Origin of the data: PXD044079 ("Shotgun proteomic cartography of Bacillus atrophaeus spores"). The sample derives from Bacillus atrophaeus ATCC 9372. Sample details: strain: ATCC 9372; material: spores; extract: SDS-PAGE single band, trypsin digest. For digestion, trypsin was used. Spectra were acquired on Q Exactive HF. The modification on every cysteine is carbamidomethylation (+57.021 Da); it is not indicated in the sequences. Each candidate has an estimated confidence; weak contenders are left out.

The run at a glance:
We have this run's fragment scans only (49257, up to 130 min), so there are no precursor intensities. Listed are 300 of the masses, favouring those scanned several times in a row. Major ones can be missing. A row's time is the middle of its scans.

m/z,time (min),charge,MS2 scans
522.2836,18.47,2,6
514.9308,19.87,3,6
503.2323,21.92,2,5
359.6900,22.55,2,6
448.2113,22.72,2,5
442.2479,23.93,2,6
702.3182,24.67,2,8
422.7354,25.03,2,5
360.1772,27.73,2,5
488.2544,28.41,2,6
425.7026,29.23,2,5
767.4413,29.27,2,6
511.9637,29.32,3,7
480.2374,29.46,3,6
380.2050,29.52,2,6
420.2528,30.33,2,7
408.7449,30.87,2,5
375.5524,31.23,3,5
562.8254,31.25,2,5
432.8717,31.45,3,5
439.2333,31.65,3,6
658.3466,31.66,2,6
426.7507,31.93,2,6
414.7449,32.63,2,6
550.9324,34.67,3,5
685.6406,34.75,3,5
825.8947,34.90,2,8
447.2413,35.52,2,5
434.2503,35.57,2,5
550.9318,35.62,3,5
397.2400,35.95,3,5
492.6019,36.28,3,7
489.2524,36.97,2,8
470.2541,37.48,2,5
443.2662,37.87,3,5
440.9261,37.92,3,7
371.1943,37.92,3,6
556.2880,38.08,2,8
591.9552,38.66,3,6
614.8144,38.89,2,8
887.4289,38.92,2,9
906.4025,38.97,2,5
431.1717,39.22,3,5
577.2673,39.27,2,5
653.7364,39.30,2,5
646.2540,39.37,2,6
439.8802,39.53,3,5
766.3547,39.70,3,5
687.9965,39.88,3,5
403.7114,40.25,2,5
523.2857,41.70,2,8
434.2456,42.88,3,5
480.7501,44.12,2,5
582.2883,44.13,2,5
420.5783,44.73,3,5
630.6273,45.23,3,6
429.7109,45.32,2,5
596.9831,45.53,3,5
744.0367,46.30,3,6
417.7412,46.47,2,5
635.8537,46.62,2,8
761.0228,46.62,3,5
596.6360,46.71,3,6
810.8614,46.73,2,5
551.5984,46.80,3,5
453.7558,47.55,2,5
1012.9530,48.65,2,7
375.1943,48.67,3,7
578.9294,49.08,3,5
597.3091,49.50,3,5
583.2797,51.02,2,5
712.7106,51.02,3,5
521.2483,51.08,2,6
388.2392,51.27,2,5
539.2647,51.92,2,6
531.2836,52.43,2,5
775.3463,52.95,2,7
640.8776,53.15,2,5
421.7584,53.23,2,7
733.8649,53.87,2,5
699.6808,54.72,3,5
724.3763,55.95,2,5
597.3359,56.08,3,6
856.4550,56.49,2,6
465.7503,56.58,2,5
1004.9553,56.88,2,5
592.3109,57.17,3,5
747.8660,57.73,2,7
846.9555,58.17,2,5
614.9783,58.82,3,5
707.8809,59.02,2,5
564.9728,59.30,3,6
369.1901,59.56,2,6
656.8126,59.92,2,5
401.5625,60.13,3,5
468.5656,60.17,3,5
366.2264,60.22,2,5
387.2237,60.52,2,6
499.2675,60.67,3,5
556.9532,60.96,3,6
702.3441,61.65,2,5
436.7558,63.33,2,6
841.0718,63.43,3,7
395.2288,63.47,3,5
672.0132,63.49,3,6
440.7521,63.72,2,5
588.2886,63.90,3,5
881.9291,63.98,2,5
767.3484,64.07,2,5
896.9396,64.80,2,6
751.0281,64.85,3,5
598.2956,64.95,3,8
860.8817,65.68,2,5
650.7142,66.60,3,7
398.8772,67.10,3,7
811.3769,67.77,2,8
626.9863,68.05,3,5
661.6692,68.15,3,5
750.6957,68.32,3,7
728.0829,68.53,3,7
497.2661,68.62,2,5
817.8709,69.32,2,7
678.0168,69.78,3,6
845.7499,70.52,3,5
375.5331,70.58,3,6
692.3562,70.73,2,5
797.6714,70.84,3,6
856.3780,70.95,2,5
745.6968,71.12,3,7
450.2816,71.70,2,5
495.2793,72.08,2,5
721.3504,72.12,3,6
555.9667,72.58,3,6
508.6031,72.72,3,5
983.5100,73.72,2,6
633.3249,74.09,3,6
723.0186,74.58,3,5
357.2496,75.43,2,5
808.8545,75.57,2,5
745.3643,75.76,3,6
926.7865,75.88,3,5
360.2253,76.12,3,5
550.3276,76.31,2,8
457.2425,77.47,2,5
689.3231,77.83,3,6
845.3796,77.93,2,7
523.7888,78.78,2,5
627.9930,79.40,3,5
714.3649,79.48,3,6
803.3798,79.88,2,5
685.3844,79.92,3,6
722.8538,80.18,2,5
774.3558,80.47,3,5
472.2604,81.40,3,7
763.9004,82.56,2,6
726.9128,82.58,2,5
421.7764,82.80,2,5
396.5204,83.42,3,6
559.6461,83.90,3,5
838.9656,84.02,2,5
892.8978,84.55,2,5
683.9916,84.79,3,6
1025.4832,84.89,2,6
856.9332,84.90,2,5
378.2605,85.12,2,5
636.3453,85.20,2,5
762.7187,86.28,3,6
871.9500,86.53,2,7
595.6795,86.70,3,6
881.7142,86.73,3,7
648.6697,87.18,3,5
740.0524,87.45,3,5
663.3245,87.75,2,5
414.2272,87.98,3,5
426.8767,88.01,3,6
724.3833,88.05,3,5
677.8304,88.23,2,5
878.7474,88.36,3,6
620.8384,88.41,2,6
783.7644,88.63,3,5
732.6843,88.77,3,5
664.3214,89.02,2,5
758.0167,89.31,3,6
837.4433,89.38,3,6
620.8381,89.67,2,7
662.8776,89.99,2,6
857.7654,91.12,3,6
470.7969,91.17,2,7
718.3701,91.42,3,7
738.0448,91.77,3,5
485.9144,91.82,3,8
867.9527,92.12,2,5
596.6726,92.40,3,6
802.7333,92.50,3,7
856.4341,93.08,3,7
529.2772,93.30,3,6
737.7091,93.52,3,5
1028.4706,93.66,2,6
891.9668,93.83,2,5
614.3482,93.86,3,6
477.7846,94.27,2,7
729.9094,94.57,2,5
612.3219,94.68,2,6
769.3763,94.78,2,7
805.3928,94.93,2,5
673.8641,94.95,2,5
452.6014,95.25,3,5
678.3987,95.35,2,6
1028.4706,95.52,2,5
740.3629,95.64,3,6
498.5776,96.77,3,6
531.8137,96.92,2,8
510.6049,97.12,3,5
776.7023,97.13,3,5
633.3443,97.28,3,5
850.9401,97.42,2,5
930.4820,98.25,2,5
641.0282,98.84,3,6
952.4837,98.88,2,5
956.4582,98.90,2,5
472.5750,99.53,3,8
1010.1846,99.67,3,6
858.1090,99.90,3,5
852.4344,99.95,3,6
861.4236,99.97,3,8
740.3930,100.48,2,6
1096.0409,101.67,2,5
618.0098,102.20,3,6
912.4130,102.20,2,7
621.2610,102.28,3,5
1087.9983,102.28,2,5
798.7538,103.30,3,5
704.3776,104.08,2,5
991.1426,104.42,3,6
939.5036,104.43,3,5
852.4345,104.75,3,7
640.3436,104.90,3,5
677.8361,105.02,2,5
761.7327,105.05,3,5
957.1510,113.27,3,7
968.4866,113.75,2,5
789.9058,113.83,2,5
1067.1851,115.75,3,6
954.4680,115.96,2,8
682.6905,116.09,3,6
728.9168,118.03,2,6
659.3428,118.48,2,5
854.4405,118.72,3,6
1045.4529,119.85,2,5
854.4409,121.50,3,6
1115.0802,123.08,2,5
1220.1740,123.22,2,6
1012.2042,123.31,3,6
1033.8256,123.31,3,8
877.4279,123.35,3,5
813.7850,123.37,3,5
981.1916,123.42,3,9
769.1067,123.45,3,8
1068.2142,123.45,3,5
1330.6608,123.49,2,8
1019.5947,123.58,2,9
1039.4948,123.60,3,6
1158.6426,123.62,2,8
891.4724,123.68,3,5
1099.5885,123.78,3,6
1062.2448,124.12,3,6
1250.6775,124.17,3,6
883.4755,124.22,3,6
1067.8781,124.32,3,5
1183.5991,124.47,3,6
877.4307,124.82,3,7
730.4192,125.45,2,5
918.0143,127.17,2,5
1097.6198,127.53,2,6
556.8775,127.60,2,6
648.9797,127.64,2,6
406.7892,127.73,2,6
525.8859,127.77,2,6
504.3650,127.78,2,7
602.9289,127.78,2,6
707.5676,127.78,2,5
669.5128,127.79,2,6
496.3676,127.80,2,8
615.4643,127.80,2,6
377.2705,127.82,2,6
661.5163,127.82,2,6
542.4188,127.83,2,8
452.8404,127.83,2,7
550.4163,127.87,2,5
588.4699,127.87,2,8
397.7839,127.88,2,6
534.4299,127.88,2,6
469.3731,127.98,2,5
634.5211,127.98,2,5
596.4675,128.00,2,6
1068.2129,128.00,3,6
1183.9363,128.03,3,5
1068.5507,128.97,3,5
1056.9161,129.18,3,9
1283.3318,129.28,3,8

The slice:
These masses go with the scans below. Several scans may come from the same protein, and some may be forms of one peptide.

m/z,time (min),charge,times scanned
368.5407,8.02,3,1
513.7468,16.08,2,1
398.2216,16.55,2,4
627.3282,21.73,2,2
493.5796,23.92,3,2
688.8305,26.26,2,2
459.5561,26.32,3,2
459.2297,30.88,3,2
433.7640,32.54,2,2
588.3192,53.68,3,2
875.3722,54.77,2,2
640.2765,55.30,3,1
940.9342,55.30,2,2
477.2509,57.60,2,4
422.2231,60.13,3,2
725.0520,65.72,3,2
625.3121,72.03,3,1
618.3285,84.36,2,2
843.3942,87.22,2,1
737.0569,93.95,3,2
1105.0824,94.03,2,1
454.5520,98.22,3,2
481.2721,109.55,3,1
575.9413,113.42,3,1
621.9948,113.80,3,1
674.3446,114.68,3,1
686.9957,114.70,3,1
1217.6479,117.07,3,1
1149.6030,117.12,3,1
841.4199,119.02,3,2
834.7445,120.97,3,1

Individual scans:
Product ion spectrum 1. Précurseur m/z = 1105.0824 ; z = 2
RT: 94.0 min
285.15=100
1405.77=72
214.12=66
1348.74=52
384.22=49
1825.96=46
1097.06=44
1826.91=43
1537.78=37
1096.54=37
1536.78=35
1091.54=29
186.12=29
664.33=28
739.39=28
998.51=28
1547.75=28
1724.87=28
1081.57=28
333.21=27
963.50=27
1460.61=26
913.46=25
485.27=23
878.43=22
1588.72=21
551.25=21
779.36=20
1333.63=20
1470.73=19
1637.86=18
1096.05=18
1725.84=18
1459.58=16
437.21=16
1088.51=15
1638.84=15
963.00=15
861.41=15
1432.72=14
Fragment matches:
ion	m/z
y3	333.21
y7	739.39
y10	1081.57
y13	1348.74
y14	1405.77
y15	1536.78
y16	1637.86
y17	1724.87
y18	1825.96
y18 2+	913.46
y19 2+	963.00
y20 2+	998.51
b2	214.12
b3	285.15
b4	384.22
b5	485.27
b9	861.41
a2	186.12
y19 2+ isotope	963.50
y15 isotope	1537.78
Proposed sequence: NVAVTSTMGPGIKVDASTFSVK
Confidence: 99%
Apparently also in the isolation window: LGEHNIDVLEGNEQFINAAK/2 at m/z 1106.06, with b4 437.21, b5 551.25, b6 664.33, b7 779.36, b8 878.43, y10 1091.54

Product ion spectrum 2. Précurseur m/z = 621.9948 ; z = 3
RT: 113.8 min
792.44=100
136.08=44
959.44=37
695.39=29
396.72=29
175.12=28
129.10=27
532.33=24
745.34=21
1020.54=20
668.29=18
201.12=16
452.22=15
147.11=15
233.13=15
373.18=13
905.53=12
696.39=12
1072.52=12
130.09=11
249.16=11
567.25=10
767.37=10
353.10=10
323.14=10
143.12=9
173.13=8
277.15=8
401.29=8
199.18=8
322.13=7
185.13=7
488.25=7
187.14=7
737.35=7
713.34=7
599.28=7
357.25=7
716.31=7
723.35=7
Fragment matches:
ion	m/z
y1	175.12
y3	401.29
y4	532.33
y5	695.39
y6	792.44
y6 2+	396.72
y7	905.53
y8	1020.54
b4	488.25
b6	745.34
b6 2+	373.18
b8	959.44
b9	1072.52
b5-NH3	599.28
b12-H2O 2+	723.35
imm(Y)	136.08
Proposed sequence: KDPFQEVDLPYMLLR
Confidence: 99%

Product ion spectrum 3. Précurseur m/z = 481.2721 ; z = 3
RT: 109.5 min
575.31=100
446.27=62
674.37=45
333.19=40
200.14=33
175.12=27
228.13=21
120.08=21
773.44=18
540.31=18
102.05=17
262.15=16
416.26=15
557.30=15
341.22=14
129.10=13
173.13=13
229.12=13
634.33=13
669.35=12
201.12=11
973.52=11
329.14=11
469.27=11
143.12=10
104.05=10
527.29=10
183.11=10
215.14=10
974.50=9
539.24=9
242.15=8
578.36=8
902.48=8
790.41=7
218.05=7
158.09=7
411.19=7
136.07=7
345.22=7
Fragment matches:
ion	m/z
y1	175.12
y2	262.15
y3	333.19
y4	446.27
y5	575.31
y6	674.37
y7	773.44
y8	902.48
y9	973.52
b2	228.13
b3	341.22
b4	469.27
b5	540.31
b6	669.35
y1-NH3	158.09
y5-H2O	557.30
a2	200.14
int. EV-CO	201.12
int. EV	229.12
int. LQ	242.15
int. QAE	329.14
imm(E)	102.05
Proposed sequence: NLLQAEVVELASR
Confidence: 99%

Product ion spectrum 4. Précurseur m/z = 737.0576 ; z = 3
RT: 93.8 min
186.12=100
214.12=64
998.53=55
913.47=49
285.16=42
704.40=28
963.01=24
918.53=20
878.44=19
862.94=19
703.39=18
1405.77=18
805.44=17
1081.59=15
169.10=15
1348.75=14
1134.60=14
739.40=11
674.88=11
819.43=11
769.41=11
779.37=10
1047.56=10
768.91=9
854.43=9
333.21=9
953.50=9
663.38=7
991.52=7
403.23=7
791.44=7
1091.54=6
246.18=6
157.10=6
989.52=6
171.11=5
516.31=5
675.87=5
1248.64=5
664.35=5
The same neutral mass as scan 1, in a different charge state and at about the same time. Recurring here: that scan's y3, y7, y10, y13, y14, y18 2+, y19 2+ and y20 2+.
Fragment matches:
ion	m/z
y2	246.18
y3	333.21
y7	739.40
y8	854.43
y9	953.50
y10	1081.59
y13	1348.75
y13 2+	674.88
y14	1405.77
y14 2+	703.39
y15 2+	768.91
y16 2+	819.43
y17 2+	862.94
y18 2+	913.47
y19 2+	963.01
y20 2+	998.53
b2	214.12
b3	285.16
y20-H2O 2+	989.52
a2	186.12
y15 2+ isotope	769.41
Proposed sequence: NVAVTSTMGPGIKVDASTFSVK
Confidence: 99%
Apparently also in the isolation window: LGEHNIDVLEGNEQFINAAK/3 at m/z 737.70, with b2 171.11, y4 403.23, y5 516.31, b7 779.37, y7 791.44, b8 878.44, b9 991.52, y10 1091.54

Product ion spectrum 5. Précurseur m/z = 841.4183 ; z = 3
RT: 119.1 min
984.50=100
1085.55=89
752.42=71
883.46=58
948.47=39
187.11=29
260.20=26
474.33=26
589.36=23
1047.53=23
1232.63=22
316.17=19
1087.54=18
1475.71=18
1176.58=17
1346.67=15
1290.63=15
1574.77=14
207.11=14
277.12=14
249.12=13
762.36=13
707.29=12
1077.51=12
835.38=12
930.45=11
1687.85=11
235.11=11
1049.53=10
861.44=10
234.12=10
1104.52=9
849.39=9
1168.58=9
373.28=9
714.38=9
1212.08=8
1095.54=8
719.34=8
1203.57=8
Fragment matches:
ion	m/z
y2	260.20
y3	373.28
y4	474.33
y5	589.36
y6	752.42
y7	883.46
y8	984.50
y9	1085.55
y10	1232.63
y11	1346.67
y12	1475.71
y13	1574.77
y14	1687.85
y20 2+	1212.08
b2	187.11
b6	707.29
b7	835.38
b8	948.47
b9	1047.53
b10	1176.58
b11	1290.63
y20-NH3 2+	1203.57
b3-H2O	316.17
b8-H2O	930.45
int. SF-CO	207.11
int. SF	235.11
int. FT	249.12
int. FE	277.12
Proposed sequence: VSFEDEKLVENFTTMYDTILK
Confidence: 99%

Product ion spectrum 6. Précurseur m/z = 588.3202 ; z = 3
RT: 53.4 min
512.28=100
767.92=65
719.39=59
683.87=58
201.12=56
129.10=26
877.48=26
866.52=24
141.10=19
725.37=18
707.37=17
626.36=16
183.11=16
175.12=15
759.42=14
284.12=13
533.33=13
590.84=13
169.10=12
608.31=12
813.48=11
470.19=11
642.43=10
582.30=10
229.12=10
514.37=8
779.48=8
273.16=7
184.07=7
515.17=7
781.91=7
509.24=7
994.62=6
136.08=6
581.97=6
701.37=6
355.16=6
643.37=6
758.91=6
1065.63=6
Fragment matches:
ion	m/z
y1	175.12
y4	514.37
y5	642.43
y6	779.48
y7	866.52
y8	994.62
y9 2+	533.33
y10 2+	590.84
y11 2+	626.36
y12 2+	683.87
y13 2+	719.39
y14 2+	767.92
y14 3+	512.28
b2	229.12
y14-H2O 2+	758.91
a2	201.12
int. PA-CO	141.10
int. PA	169.10
int. PAD	284.12
int. PADA	355.16
int. PADAD	470.19
Proposed sequence: EVPADADAKSHQLLLR
Confidence: 99%
Apparently also in the isolation window: GSGVGIVVGTGM(+15.99)K/2 at m/z 589.32, with y5 509.24, y6 608.31, y7 707.37, y9 877.48

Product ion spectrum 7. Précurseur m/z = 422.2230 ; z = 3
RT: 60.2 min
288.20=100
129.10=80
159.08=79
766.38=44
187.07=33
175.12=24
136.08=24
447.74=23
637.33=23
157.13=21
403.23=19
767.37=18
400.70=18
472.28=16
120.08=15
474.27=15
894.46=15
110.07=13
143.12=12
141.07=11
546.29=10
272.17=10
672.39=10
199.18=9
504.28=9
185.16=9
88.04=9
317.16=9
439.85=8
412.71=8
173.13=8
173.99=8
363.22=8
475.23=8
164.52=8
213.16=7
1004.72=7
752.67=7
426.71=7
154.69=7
Fragment matches:
ion	m/z
y1	175.12
y2	288.20
y3	403.23
y4	474.27
y5	637.33
y6	766.38
y7	894.46
y7 2+	447.74
y8 2+	504.28
b2	187.07
a1	88.04
a2	159.08
imm(Y)	136.08
Proposed sequence: DAAIKEYADLR
Confidence: 99%

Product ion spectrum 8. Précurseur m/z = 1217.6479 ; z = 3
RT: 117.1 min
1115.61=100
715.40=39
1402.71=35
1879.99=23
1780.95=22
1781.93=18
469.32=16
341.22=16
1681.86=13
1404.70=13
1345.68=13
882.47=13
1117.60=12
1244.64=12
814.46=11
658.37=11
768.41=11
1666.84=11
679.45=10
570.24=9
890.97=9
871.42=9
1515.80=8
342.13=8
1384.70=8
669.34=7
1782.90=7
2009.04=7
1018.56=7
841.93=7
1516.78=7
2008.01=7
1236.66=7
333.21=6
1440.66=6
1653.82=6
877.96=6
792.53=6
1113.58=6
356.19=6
Fragment matches:
ion	m/z
y3	333.21
y6	658.37
y7	715.40
y8	814.46
y10	1018.56
y11	1115.61
y12	1244.64
y13	1345.68
y14	1402.71
y15	1515.80
b3	341.22
b7	768.41
b15	1681.86
b16	1780.95
b16 2+	890.97
b17	1879.99
y14-H2O	1384.70
y17-NH3 2+	877.96
b16-NH3 2+	882.47
int. VQQ	356.19
Proposed sequence: NLLQAEVVELASREEVVQQLGTEPGFVGPVEVSK
Confidence: 90%

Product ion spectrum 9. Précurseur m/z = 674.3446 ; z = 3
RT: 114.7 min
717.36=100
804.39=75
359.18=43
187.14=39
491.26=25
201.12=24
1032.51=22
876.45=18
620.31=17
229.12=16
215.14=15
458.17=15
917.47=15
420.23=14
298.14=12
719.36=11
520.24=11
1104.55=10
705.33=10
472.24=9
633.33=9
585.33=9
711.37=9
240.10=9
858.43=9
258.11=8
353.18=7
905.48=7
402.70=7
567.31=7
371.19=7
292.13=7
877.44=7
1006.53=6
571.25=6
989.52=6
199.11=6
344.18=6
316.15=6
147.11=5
Fragment matches:
ion	m/z
y1	147.11
y3	420.23
y4	491.26
y5	620.31
y6	717.36
y6 2+	359.18
y7	804.39
y7 2+	402.70
y8	917.47
y9	1032.51
b2	215.14
b3	344.18
b4	472.24
b5	585.33
b8	876.45
b10	1104.55
b7-H2O	711.37
b8-H2O	858.43
a2	187.14
int. LS	201.12
int. LD	229.12
int. EQ-H2O	240.10
int. EQ	258.11
int. SGF	292.13
int. PEA	298.14
int. DIS	316.15
int. IEQ	371.19
int. PEAC	458.17
int. PEACI	571.25
Proposed sequence: TIEQLSGFLDISPEACIK
Confidence: 99%

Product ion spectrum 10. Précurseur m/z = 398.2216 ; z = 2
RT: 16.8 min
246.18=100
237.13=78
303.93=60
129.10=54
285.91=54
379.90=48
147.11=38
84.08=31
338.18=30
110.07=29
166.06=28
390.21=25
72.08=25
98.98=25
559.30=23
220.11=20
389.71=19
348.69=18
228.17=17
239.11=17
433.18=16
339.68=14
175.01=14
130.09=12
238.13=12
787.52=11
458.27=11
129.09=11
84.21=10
Fragment matches:
ion	m/z
y1	147.11
y2	246.18
y4	458.27
y5	559.30
y6 2+	348.69
b2	237.13
b3	338.18
y1-H2O	129.10
y1-NH3	130.09
y2-H2O	228.17
y6-H2O 2+	339.68
prec-NH3 2+	389.71
int. HT	239.11
imm(V)	72.08
imm(K-NH3)	84.08
imm(H)	110.07
Proposed sequence: VHTPDVK
Confidence: 99%

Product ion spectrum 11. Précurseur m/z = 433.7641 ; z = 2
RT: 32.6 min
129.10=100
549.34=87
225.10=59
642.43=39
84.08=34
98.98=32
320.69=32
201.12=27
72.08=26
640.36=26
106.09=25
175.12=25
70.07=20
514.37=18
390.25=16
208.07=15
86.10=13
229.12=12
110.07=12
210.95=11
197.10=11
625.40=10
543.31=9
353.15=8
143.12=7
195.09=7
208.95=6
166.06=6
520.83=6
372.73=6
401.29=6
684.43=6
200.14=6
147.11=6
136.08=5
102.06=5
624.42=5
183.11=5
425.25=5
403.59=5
Against scan 6, the neutral mass is about 896.43 Da lighter. The peaks in common include that scan's y1, y4 and y5.
Fragment matches:
ion	m/z
y1	175.12
y3	401.29
y4	514.37
y5	642.43
y6 2+	390.25
b2	225.10
b3	353.15
y5-NH3	625.40
a2	197.10
prec-NH3 2+	425.25
imm(L/I)	86.10
imm(H)	110.07
Proposed sequence: SHQLLLR
Confidence: 99%

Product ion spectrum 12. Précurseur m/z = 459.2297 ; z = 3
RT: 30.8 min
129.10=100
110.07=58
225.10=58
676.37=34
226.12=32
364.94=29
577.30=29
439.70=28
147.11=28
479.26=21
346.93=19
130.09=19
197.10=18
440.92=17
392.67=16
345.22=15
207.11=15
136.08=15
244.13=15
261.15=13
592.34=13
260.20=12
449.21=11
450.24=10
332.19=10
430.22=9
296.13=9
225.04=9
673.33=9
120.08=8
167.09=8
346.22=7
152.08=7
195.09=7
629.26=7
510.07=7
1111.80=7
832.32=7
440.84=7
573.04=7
Fragment matches:
ion	m/z
y1	147.11
y2	261.15
y3	332.19
y4	479.26
y5	592.34
y11 3+	430.22
b2	225.10
b3	296.13
b7 2+	392.67
b8 2+	449.21
y1-H2O	129.10
y1-NH3	130.09
y2-NH3	244.13
y8-H2O 2+	450.24
b6-H2O	629.26
a2	197.10
imm(H)	110.07
imm(F)	120.08
imm(Y)	136.08
Proposed sequence: SHAYTSHLFANK
Confidence: 99%

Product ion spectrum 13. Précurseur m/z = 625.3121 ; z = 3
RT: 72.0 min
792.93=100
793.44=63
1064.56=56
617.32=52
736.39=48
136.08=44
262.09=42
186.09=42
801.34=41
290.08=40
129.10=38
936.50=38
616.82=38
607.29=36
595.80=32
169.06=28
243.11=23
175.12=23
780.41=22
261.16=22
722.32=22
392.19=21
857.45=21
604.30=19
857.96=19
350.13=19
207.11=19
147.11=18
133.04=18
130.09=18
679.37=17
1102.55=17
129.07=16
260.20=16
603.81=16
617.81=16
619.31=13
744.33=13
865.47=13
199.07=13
Fragment matches:
ion	m/z
y1	147.11
y3	261.16
y4	392.19
y7	607.29
y8	722.32
y12	1102.55
y14 2+	679.37
y15 2+	736.39
y16 2+	792.93
y17 2+	857.45
b2	290.08
y1-H2O	129.10
y1-NH3	130.09
b9-NH3	1064.56
a1	133.04
a2	262.09
prec-H2O 3+	619.31
int. GA	129.07
Proposed sequence: CELNVRPVIADSGAMGGK
Confidence: 99%

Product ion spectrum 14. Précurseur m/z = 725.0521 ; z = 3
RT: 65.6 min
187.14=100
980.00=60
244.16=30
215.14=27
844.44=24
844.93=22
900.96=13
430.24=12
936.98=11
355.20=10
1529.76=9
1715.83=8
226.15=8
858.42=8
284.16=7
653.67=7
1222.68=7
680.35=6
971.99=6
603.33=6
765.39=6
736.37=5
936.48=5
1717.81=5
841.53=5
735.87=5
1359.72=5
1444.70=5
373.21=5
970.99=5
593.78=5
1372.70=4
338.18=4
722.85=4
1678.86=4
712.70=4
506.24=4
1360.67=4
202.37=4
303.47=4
Fragment matches:
ion	m/z
y2	244.16
y3	430.24
y7	841.53
y10	1222.68
y11	1359.72
y11 2+	680.35
y14 2+	844.44
y15 2+	900.96
y16 2+	936.48
y17 2+	980.00
y17 3+	653.67
b2	215.14
b4	373.21
y2-H2O	226.15
y12-NH3 2+	735.87
y17-H2O 2+	970.99
b3-H2O	284.16
b4-H2O	355.20
b11-NH3 2+	593.78
a2	187.14
y16 2+ isotope	936.98
Proposed sequence: TLSAIAEQHHDEKGLIWPK
Confidence: 99%

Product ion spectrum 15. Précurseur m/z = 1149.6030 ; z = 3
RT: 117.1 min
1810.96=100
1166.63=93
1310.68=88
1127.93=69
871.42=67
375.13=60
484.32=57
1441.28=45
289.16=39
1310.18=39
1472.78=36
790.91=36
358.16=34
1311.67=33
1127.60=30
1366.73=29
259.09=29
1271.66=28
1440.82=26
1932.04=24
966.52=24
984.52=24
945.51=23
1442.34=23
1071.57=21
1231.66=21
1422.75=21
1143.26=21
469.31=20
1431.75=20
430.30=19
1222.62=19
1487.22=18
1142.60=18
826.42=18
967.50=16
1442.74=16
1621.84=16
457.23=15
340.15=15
Fragment matches:
ion	m/z
y4	430.30
y18	1932.04
y18 2+	966.52
y22 2+	1166.63
y25 2+	1310.18
y26 2+	1366.73
b2	259.09
b3	358.16
b4	457.23
b7	826.42
y23-NH3 2+	1222.62
b3-H2O	340.15
prec-NH3 3+	1143.26
y25 2+ isotope	1310.68
Proposed sequence: EEVVQQLGTEPGFVGPVEVSKEVEVYADLAVK picked at isotope +2
Confidence: 90%

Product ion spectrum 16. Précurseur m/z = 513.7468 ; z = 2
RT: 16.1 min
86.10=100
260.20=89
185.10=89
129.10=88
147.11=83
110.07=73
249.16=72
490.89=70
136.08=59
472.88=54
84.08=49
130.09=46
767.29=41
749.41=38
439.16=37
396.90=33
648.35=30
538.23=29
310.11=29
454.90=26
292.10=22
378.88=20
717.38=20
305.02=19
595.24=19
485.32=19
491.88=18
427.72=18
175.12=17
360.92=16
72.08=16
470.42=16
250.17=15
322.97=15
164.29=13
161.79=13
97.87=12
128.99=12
Fragment matches:
ion	m/z
y1	147.11
y2	260.20
y6	717.38
y7 2+	427.72
b3	310.11
b4	439.16
b5	538.23
b7	767.29
y1-H2O	129.10
y1-NH3	130.09
b3-H2O	292.10
imm(V)	72.08
imm(K-NH3)	84.08
imm(L/I)	86.10
imm(H)	110.07
Proposed sequence: GDHEVNDIK
Confidence: 99%

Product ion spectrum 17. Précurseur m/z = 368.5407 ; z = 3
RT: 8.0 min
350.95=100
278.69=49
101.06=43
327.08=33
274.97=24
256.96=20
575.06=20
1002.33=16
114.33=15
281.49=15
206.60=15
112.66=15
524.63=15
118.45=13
Fragment matches:
ion	m/z
y4 2+	278.69
Proposed sequence: FRDEKRPR
Confidence: 60%

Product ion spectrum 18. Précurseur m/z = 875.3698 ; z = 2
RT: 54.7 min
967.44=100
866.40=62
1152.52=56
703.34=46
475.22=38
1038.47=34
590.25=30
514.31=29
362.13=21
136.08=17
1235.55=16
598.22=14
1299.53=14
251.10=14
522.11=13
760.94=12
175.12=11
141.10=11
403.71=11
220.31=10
Fragment matches:
ion	m/z
y1	175.12
y4	475.22
y5	590.25
y6	703.34
y7	866.40
y8	967.44
y9	1038.47
y10	1152.52
b2	251.10
b5	598.22
y11-CH4SO	1235.55
b3-H2O	362.13
imm(Y)	136.08
Proposed sequence: YSEAM(+15.99)NATYLDENGR
Confidence: 99%

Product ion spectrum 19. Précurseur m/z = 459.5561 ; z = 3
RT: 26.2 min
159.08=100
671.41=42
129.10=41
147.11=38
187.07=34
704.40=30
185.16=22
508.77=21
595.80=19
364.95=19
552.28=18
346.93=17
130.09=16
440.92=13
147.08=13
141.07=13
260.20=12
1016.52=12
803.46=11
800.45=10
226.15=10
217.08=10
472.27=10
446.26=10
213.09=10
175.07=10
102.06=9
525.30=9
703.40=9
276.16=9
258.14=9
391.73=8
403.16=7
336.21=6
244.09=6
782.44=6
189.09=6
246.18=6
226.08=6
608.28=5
Fragment matches:
ion	m/z
y1	147.11
y2	276.16
y4	446.26
y6	671.41
y6 2+	336.21
y7	800.45
y9	1016.52
y9 2+	508.77
y10 2+	552.28
y11 2+	595.80
b2	187.07
y1-H2O	129.10
y1-NH3	130.09
y2-H2O	258.14
y7-H2O	782.44
y7-H2O 2+	391.73
a2	159.08
int. SS-CO	147.08
int. SS	175.07
int. SE-CO	189.09
int. SE	217.08
int. PK	226.15
int. PKGLE	525.30
imm(E)	102.06
Proposed sequence: DASSSEEPKGLEK
Confidence: 99%

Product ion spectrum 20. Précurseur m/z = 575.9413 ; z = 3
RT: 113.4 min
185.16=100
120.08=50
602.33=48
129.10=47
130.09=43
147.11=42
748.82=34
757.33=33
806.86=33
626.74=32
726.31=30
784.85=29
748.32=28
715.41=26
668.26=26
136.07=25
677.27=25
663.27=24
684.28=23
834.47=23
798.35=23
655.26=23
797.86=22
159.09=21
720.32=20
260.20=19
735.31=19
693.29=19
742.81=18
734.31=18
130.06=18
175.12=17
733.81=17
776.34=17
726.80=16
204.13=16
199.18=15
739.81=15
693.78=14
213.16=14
Fragment matches:
ion	m/z
y1	147.11
y2	260.20
y12 2+	757.33
y13 2+	806.86
b2	213.16
y1-H2O	129.10
y1-NH3	130.09
y12-H2O 2+	748.32
y12-NH3 2+	748.82
y13-H2O 2+	797.86
y13-NH3 2+	798.35
a2	185.16
imm(F)	120.08
imm(Y)	136.07
Proposed sequence: LVENFTTMYDTILK and a calcium ion in place of two protons (+37.947 Da), position not fixed by the fragments
Confidence: 40%

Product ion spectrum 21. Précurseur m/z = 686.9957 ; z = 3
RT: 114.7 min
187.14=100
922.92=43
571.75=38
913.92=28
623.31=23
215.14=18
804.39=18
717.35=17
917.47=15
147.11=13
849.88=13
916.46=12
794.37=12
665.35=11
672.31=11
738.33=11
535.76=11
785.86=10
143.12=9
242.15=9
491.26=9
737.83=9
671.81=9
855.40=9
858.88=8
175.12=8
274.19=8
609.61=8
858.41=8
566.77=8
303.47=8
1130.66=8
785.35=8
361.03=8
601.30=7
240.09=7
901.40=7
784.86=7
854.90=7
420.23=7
Compared with scan 9, the neutral mass is about 37.95 Da heavier. Shared peaks include that scan's b2, y1, y3, y4, y6, y7 and y8.
Fragment matches:
ion	m/z
y1	147.11
y3	420.23
y4	491.26
y6	717.35
y7	804.39
y8	917.47
y13 2+	737.83
y14 2+	794.37
y15 2+	858.41
y16 2+	922.92
b2	215.14
y14-NH3 2+	785.86
y15-NH3 2+	849.88
y16-H2O 2+	913.92
a2	187.14
int. QL	242.15
y13 2+ isotope	738.33
Proposed sequence: TIEQLSGFLDISPEACIK + a calcium ion in place of two protons (+37.947 Da) (site open)
Confidence: 90%

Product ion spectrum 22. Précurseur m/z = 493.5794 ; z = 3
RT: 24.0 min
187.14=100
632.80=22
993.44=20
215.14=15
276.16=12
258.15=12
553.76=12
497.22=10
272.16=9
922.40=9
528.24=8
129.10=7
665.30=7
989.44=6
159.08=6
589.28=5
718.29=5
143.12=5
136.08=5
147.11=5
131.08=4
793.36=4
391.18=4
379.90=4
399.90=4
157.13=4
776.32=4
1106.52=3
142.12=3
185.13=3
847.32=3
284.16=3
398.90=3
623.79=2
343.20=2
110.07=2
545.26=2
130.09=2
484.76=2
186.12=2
Against scan 14, this peptide measures about 694.42 Da lighter. Shared peaks include scan 14's b2. Shifted by that mass, divided by the ion's charge: scan 14's y7 to 147.11 (y1 here), y11 to 665.30 (y5 here), y14 2+ to 497.22 (y8 2+ here), y15 2+ to 553.76 (y9 2+ here), y16 2+ to 589.28 (y10 2+ here).
Fragment matches:
ion	m/z
y1	147.11
y2	276.16
y3	391.18
y4	528.24
y5	665.30
y6	793.36
y7	922.40
y8	993.44
y8 2+	497.22
y9	1106.52
y9 2+	553.76
y10 2+	589.28
y11 2+	632.80
b2	215.14
y1-H2O	129.10
y1-NH3	130.09
y2-H2O	258.15
y11-H2O 2+	623.79
b3-H2O	284.16
a2	187.14
int. SA-CO	131.08
int. AI-CO	157.13
int. SA	159.08
int. AI	185.13
int. LSA	272.16
int. SAIA	343.20
imm(H)	110.07
Proposed sequence: TLSAIAEQHHDEK
Confidence: 99%

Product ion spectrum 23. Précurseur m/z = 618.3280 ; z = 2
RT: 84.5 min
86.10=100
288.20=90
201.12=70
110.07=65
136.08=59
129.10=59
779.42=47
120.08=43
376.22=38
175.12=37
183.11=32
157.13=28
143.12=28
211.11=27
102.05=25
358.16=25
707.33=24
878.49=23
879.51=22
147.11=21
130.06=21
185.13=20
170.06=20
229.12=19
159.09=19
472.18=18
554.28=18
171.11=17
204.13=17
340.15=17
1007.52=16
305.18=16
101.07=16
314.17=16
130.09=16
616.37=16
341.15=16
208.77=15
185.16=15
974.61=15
Fragment matches:
ion	m/z
y1	147.11
y6	616.37
y7	779.42
y8	878.49
y9	1007.52
b2	229.12
b3	358.16
y1-H2O	129.10
y1-NH3	130.09
b2-H2O	211.11
b3-H2O	340.15
a1	102.05
a2	201.12
imm(L/I)	86.10
imm(Y)	136.08
Proposed sequence: EVEVYADLAVK
Confidence: 99%

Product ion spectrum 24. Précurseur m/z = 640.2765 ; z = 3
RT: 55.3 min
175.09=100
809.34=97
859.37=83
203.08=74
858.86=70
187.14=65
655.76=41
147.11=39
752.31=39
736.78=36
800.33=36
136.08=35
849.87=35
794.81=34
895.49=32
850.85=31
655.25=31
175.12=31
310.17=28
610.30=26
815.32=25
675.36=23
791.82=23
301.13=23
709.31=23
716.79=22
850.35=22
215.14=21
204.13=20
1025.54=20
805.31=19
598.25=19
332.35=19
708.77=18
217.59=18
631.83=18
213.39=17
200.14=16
Fragment matches:
ion	m/z
y1	147.11
y2	310.17
y4	610.30
y12 2+	716.79
y13 2+	752.31
y14 2+	809.34
y15 2+	858.86
b2	203.08
y14-H2O 2+	800.33
y15-H2O 2+	849.87
y15-NH3 2+	850.35
a2	175.09
int. YH	301.13
imm(Y)	136.08
y15-NH3 2+ isotope	850.85
y15 2+ isotope	859.37
Proposed sequence: AMVNAVAGANEQDYHYK, carrying a potassium ion in place of a proton (+37.956 Da) at an undetermined site
Confidence: 40%

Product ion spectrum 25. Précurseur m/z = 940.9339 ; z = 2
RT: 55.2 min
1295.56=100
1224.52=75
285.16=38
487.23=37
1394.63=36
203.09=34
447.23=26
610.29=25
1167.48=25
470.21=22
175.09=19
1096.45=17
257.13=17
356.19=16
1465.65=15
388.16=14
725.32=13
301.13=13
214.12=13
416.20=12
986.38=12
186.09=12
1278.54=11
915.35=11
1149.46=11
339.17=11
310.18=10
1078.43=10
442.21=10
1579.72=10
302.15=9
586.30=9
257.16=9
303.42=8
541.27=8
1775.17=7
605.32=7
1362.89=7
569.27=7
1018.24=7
Fragment matches:
ion	m/z
y2	310.18
y3	447.23
y4	610.29
y5	725.32
y8	1096.45
y10	1224.52
y11	1295.56
y12	1394.63
y13	1465.65
y14	1579.72
b2	203.09
b3	302.15
b4	416.20
b5	487.23
b6	586.30
y11-NH3	1278.54
b5-NH3	470.21
b6-NH3	569.27
a2	175.09
int. NA	186.09
int. VN	214.12
int. VNA	285.16
int. YH	301.13
int. NAVA	356.19
Proposed sequence: AMVNAVAGANEQDYHYK
Confidence: 99%

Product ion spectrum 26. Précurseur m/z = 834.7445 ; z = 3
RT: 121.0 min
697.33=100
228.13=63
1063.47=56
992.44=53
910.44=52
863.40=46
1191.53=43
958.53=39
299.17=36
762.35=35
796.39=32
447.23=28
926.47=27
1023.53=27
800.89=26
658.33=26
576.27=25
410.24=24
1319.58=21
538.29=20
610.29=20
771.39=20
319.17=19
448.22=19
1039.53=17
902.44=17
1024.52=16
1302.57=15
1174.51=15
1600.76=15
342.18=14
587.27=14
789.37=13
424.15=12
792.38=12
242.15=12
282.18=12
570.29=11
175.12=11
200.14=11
Fragment matches:
ion	m/z
y1	175.12
y3	319.17
y4	448.22
y5	576.27
y6	762.35
y7	863.40
y8	992.44
y9	1063.47
y10	1191.53
y11	1319.58
y14	1600.76
y14 2+	800.89
b2	228.13
b3	299.17
b6	658.33
b7	771.39
b8	902.44
y10-NH3	1174.51
y10-H2O 2+	587.27
y11-NH3	1302.57
y14-NH3 2+	792.38
a2	200.14
int. LQ	242.15
int. PAL	282.18
int. PALQ	410.24
int. PALQQ	538.29
Proposed sequence: INAVEMLMPALQQAETWQESGR
Confidence: 99%

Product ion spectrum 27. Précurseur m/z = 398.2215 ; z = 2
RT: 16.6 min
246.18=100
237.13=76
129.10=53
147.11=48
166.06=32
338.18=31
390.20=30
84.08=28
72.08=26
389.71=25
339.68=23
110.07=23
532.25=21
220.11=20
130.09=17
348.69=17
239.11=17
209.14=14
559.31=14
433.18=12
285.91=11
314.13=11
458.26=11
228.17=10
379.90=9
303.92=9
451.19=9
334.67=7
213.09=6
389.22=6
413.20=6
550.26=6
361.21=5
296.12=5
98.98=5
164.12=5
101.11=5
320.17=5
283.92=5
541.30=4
The same precursor as scan 10 and at about the same time. The peaks in common include that scan's b2, b3, y1, y2, y4, y5 and y6 2+.
Fragment matches:
ion	m/z
y1	147.11
y2	246.18
y3	361.21
y4	458.26
y5	559.31
y6 2+	348.69
b2	237.13
b3	338.18
b5	550.26
y1-H2O	129.10
y1-NH3	130.09
y2-H2O	228.17
y5-H2O	541.30
y6-H2O 2+	339.68
b3-H2O	320.17
b5-H2O	532.25
a2	209.14
prec-H2O 2+	389.22
prec-NH3 2+	389.71
int. PD	213.09
int. HT	239.11
int. TPD-H2O	296.12
int. TPD	314.13
int. TPDV	413.20
int. HTPD	451.19
imm(V)	72.08
imm(K-NH3)	84.08
imm(K)	101.11
imm(H)	110.07
Proposed sequence: VHTPDVK
Confidence: 99%

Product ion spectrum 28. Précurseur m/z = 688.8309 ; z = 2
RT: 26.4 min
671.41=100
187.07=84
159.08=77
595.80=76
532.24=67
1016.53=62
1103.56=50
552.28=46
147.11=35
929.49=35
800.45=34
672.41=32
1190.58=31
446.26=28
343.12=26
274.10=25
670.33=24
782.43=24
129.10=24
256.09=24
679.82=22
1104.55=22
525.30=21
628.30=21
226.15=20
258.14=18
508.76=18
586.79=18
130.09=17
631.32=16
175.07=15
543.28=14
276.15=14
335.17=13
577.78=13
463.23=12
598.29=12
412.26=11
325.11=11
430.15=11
The same neutral mass as scan 19, in a different charge state and at about the same time. Shared peaks include scan 19's y2, y4, y6, y7, y9, y9 2+, y10 2+ and y11 2+.
Fragment matches:
ion	m/z
y1	147.11
y2	276.15
y4	446.26
y6	671.41
y7	800.45
y8	929.49
y9	1016.53
y9 2+	508.76
y10	1103.56
y10 2+	552.28
y11	1190.58
y11 2+	595.80
y12 2+	631.32
b2	187.07
b3	274.10
y1-H2O	129.10
y1-NH3	130.09
y2-H2O	258.14
y7-H2O	782.43
y10-H2O 2+	543.28
y11-H2O 2+	586.79
b3-H2O	256.09
b4-H2O	343.12
b5-H2O	430.15
a2	159.08
prec-H2O 2+	679.82
int. SS	175.07
int. PK	226.15
int. PKGLE	525.30
Proposed sequence: DASSSEEPKGLEK
Confidence: 99%

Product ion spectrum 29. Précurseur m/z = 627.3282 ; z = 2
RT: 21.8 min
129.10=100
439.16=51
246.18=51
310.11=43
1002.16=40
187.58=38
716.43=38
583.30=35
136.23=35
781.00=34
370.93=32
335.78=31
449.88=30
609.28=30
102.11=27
Fragment matches:
ion	m/z
y2	246.18
y6	716.43
b3	310.11
b4	439.16
y1-H2O	129.10
Proposed sequence: GDHEVNDIKVK
Confidence: 90%

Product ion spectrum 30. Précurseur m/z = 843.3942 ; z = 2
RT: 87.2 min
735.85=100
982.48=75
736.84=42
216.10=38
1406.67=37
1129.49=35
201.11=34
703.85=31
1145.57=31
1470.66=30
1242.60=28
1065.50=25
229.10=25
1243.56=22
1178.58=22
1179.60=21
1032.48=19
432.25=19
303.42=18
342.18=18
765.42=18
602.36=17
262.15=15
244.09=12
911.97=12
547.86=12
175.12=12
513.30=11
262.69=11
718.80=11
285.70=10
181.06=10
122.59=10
Fragment matches:
ion	m/z
y1	175.12
y2	262.15
y4	432.25
y6	602.36
y7	765.42
y9	982.48
y11	1242.60
y13 2+	735.85
b2	216.10
y13-CH4SO 2+	703.85
int. PM-CO	201.11
int. PM	229.10
int. PML	342.18
Proposed sequence: SQPMLM(+15.99)GCYGIGISR
Confidence: 99%

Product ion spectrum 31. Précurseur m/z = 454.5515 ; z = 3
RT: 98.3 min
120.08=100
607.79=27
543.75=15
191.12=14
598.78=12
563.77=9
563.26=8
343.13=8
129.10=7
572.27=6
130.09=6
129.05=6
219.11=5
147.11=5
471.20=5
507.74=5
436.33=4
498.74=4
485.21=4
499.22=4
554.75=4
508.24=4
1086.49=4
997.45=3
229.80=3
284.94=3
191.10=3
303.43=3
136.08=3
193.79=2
Fragment matches:
ion	m/z
y1	147.11
y9 2+	507.74
y10 2+	572.27
y11 2+	607.79
b2	219.11
y1-H2O	129.10
y1-NH3	130.09
y9-H2O 2+	498.74
y10-H2O 2+	563.26
y10-NH3 2+	563.77
y11-H2O 2+	598.78
a2	191.12
imm(F)	120.08
Proposed sequence: FAEGIEVGQVFK + a calcium ion in place of two protons (+37.947 Da) (site open)
Confidence: 40%

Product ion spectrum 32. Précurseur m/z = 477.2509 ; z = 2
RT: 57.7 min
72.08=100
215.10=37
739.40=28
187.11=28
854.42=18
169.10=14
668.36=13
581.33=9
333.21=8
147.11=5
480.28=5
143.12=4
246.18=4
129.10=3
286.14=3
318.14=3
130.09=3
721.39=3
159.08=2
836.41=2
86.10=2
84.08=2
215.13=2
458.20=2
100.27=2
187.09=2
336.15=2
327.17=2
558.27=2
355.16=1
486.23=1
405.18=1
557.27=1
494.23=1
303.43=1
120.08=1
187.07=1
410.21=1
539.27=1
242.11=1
Compared with scan 4, the neutral mass is about 1255.66 Da lighter. Recurring here: that scan's y2, y3, y7 and y8.
Fragment matches:
ion	m/z
y1	147.11
y2	246.18
y3	333.21
y4	480.28
y5	581.33
y6	668.36
y7	739.40
y8	854.42
b2	215.10
b3	286.14
y1-H2O	129.10
y1-NH3	130.09
y7-H2O	721.39
y8-H2O	836.41
b4-H2O	355.16
a2	187.11
int. AS	159.08
int. STF-H2O	318.14
int. STF	336.15
imm(V)	72.08
imm(K-NH3)	84.08
imm(F)	120.08
Proposed sequence: VDASTFSVK
Confidence: 99%

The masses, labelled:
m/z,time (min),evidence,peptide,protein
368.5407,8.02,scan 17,FRDEKRPR (uncertain),"proS, if the peptide is right"
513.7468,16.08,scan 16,GDHEVNDIK,proS
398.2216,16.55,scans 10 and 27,VHTPDVK,proS
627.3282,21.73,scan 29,GDHEVNDIKVK,proS
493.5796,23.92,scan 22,TLSAIAEQHHDEK,proS
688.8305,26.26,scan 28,DASSSEEPKGLEK,proS
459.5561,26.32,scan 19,DASSSEEPKGLEK,proS
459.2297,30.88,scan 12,SHAYTSHLFANK,rpmI
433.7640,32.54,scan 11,SHQLLLR,proS
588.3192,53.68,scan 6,EVPADADAKSHQLLLR,proS
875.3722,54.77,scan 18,YSEAM(+15.99)NATYLDENGR,proS
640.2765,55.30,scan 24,"AMVNAVAGANEQDYHYK, carrying a potassium ion in place of a proton (+37.956 Da) at an undetermined site (only a guess)","proS, if the peptide is right"
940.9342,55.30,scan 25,AMVNAVAGANEQDYHYK,proS
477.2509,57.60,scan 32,VDASTFSVK,rplA
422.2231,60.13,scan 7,DAAIKEYADLR,proS
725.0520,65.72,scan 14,TLSAIAEQHHDEKGLIWPK,proS
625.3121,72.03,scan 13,CELNVRPVIADSGAMGGK,proS
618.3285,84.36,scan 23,EVEVYADLAVK,proS
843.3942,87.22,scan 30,SQPMLM(+15.99)GCYGIGISR,proS
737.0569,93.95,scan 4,NVAVTSTMGPGIKVDASTFSVK,rplA
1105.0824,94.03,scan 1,NVAVTSTMGPGIKVDASTFSVK,rplA
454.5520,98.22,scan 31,"FAEGIEVGQVFK, carrying a calcium ion in place of two protons (+37.947 Da) at an undetermined site (only a guess)","proS, if the peptide is right"
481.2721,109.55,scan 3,NLLQAEVVELASR,proS
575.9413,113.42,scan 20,LVENFTTMYDTILK + a calcium ion in place of two protons (+37.947 Da) (site open) (only a guess),"rplA, if the peptide is right"
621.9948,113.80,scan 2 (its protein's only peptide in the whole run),KDPFQEVDLPYMLLR,ATP-dependent helicase (A0ABM5LXS9) (rests on one peptide)
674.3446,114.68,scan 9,TIEQLSGFLDISPEACIK,proS
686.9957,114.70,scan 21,"TIEQLSGFLDISPEACIK and a calcium ion in place of two protons (+37.947 Da), position not fixed by the fragments",proS
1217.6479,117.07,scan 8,NLLQAEVVELASREEVVQQLGTEPGFVGPVEVSK,proS
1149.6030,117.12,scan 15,EEVVQQLGTEPGFVGPVEVSKEVEVYADLAVK picked at isotope +2,proS
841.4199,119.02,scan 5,VSFEDEKLVENFTTMYDTILK,rplA
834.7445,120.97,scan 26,INAVEMLMPALQQAETWQESGR,proS

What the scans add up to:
- Scans 1, 4, 5 and 32: 3 peptides of Large ribosomal subunit protein uL1 (rplA, A0ABM5M3P5). These scans cover residues 178-198 and 211-232 of its 232 residues. Scan 20 may belong here too.
- Scans 3, 6, 7, 8, 9, 10, 11, 13, 14, 15, 16, 18, 19, 21, 22, 23, 25, 26, 27, 28, 29 and 30: 19 peptides of Proline--tRNA ligase (proS, A0ABN3Z888). These scans cover residues 13-28, 64-85, 188-205, 242-279, 296-368, 375-385 and 418-466 of its 564 residues. Scans 17, 24 and 31 may belong here too.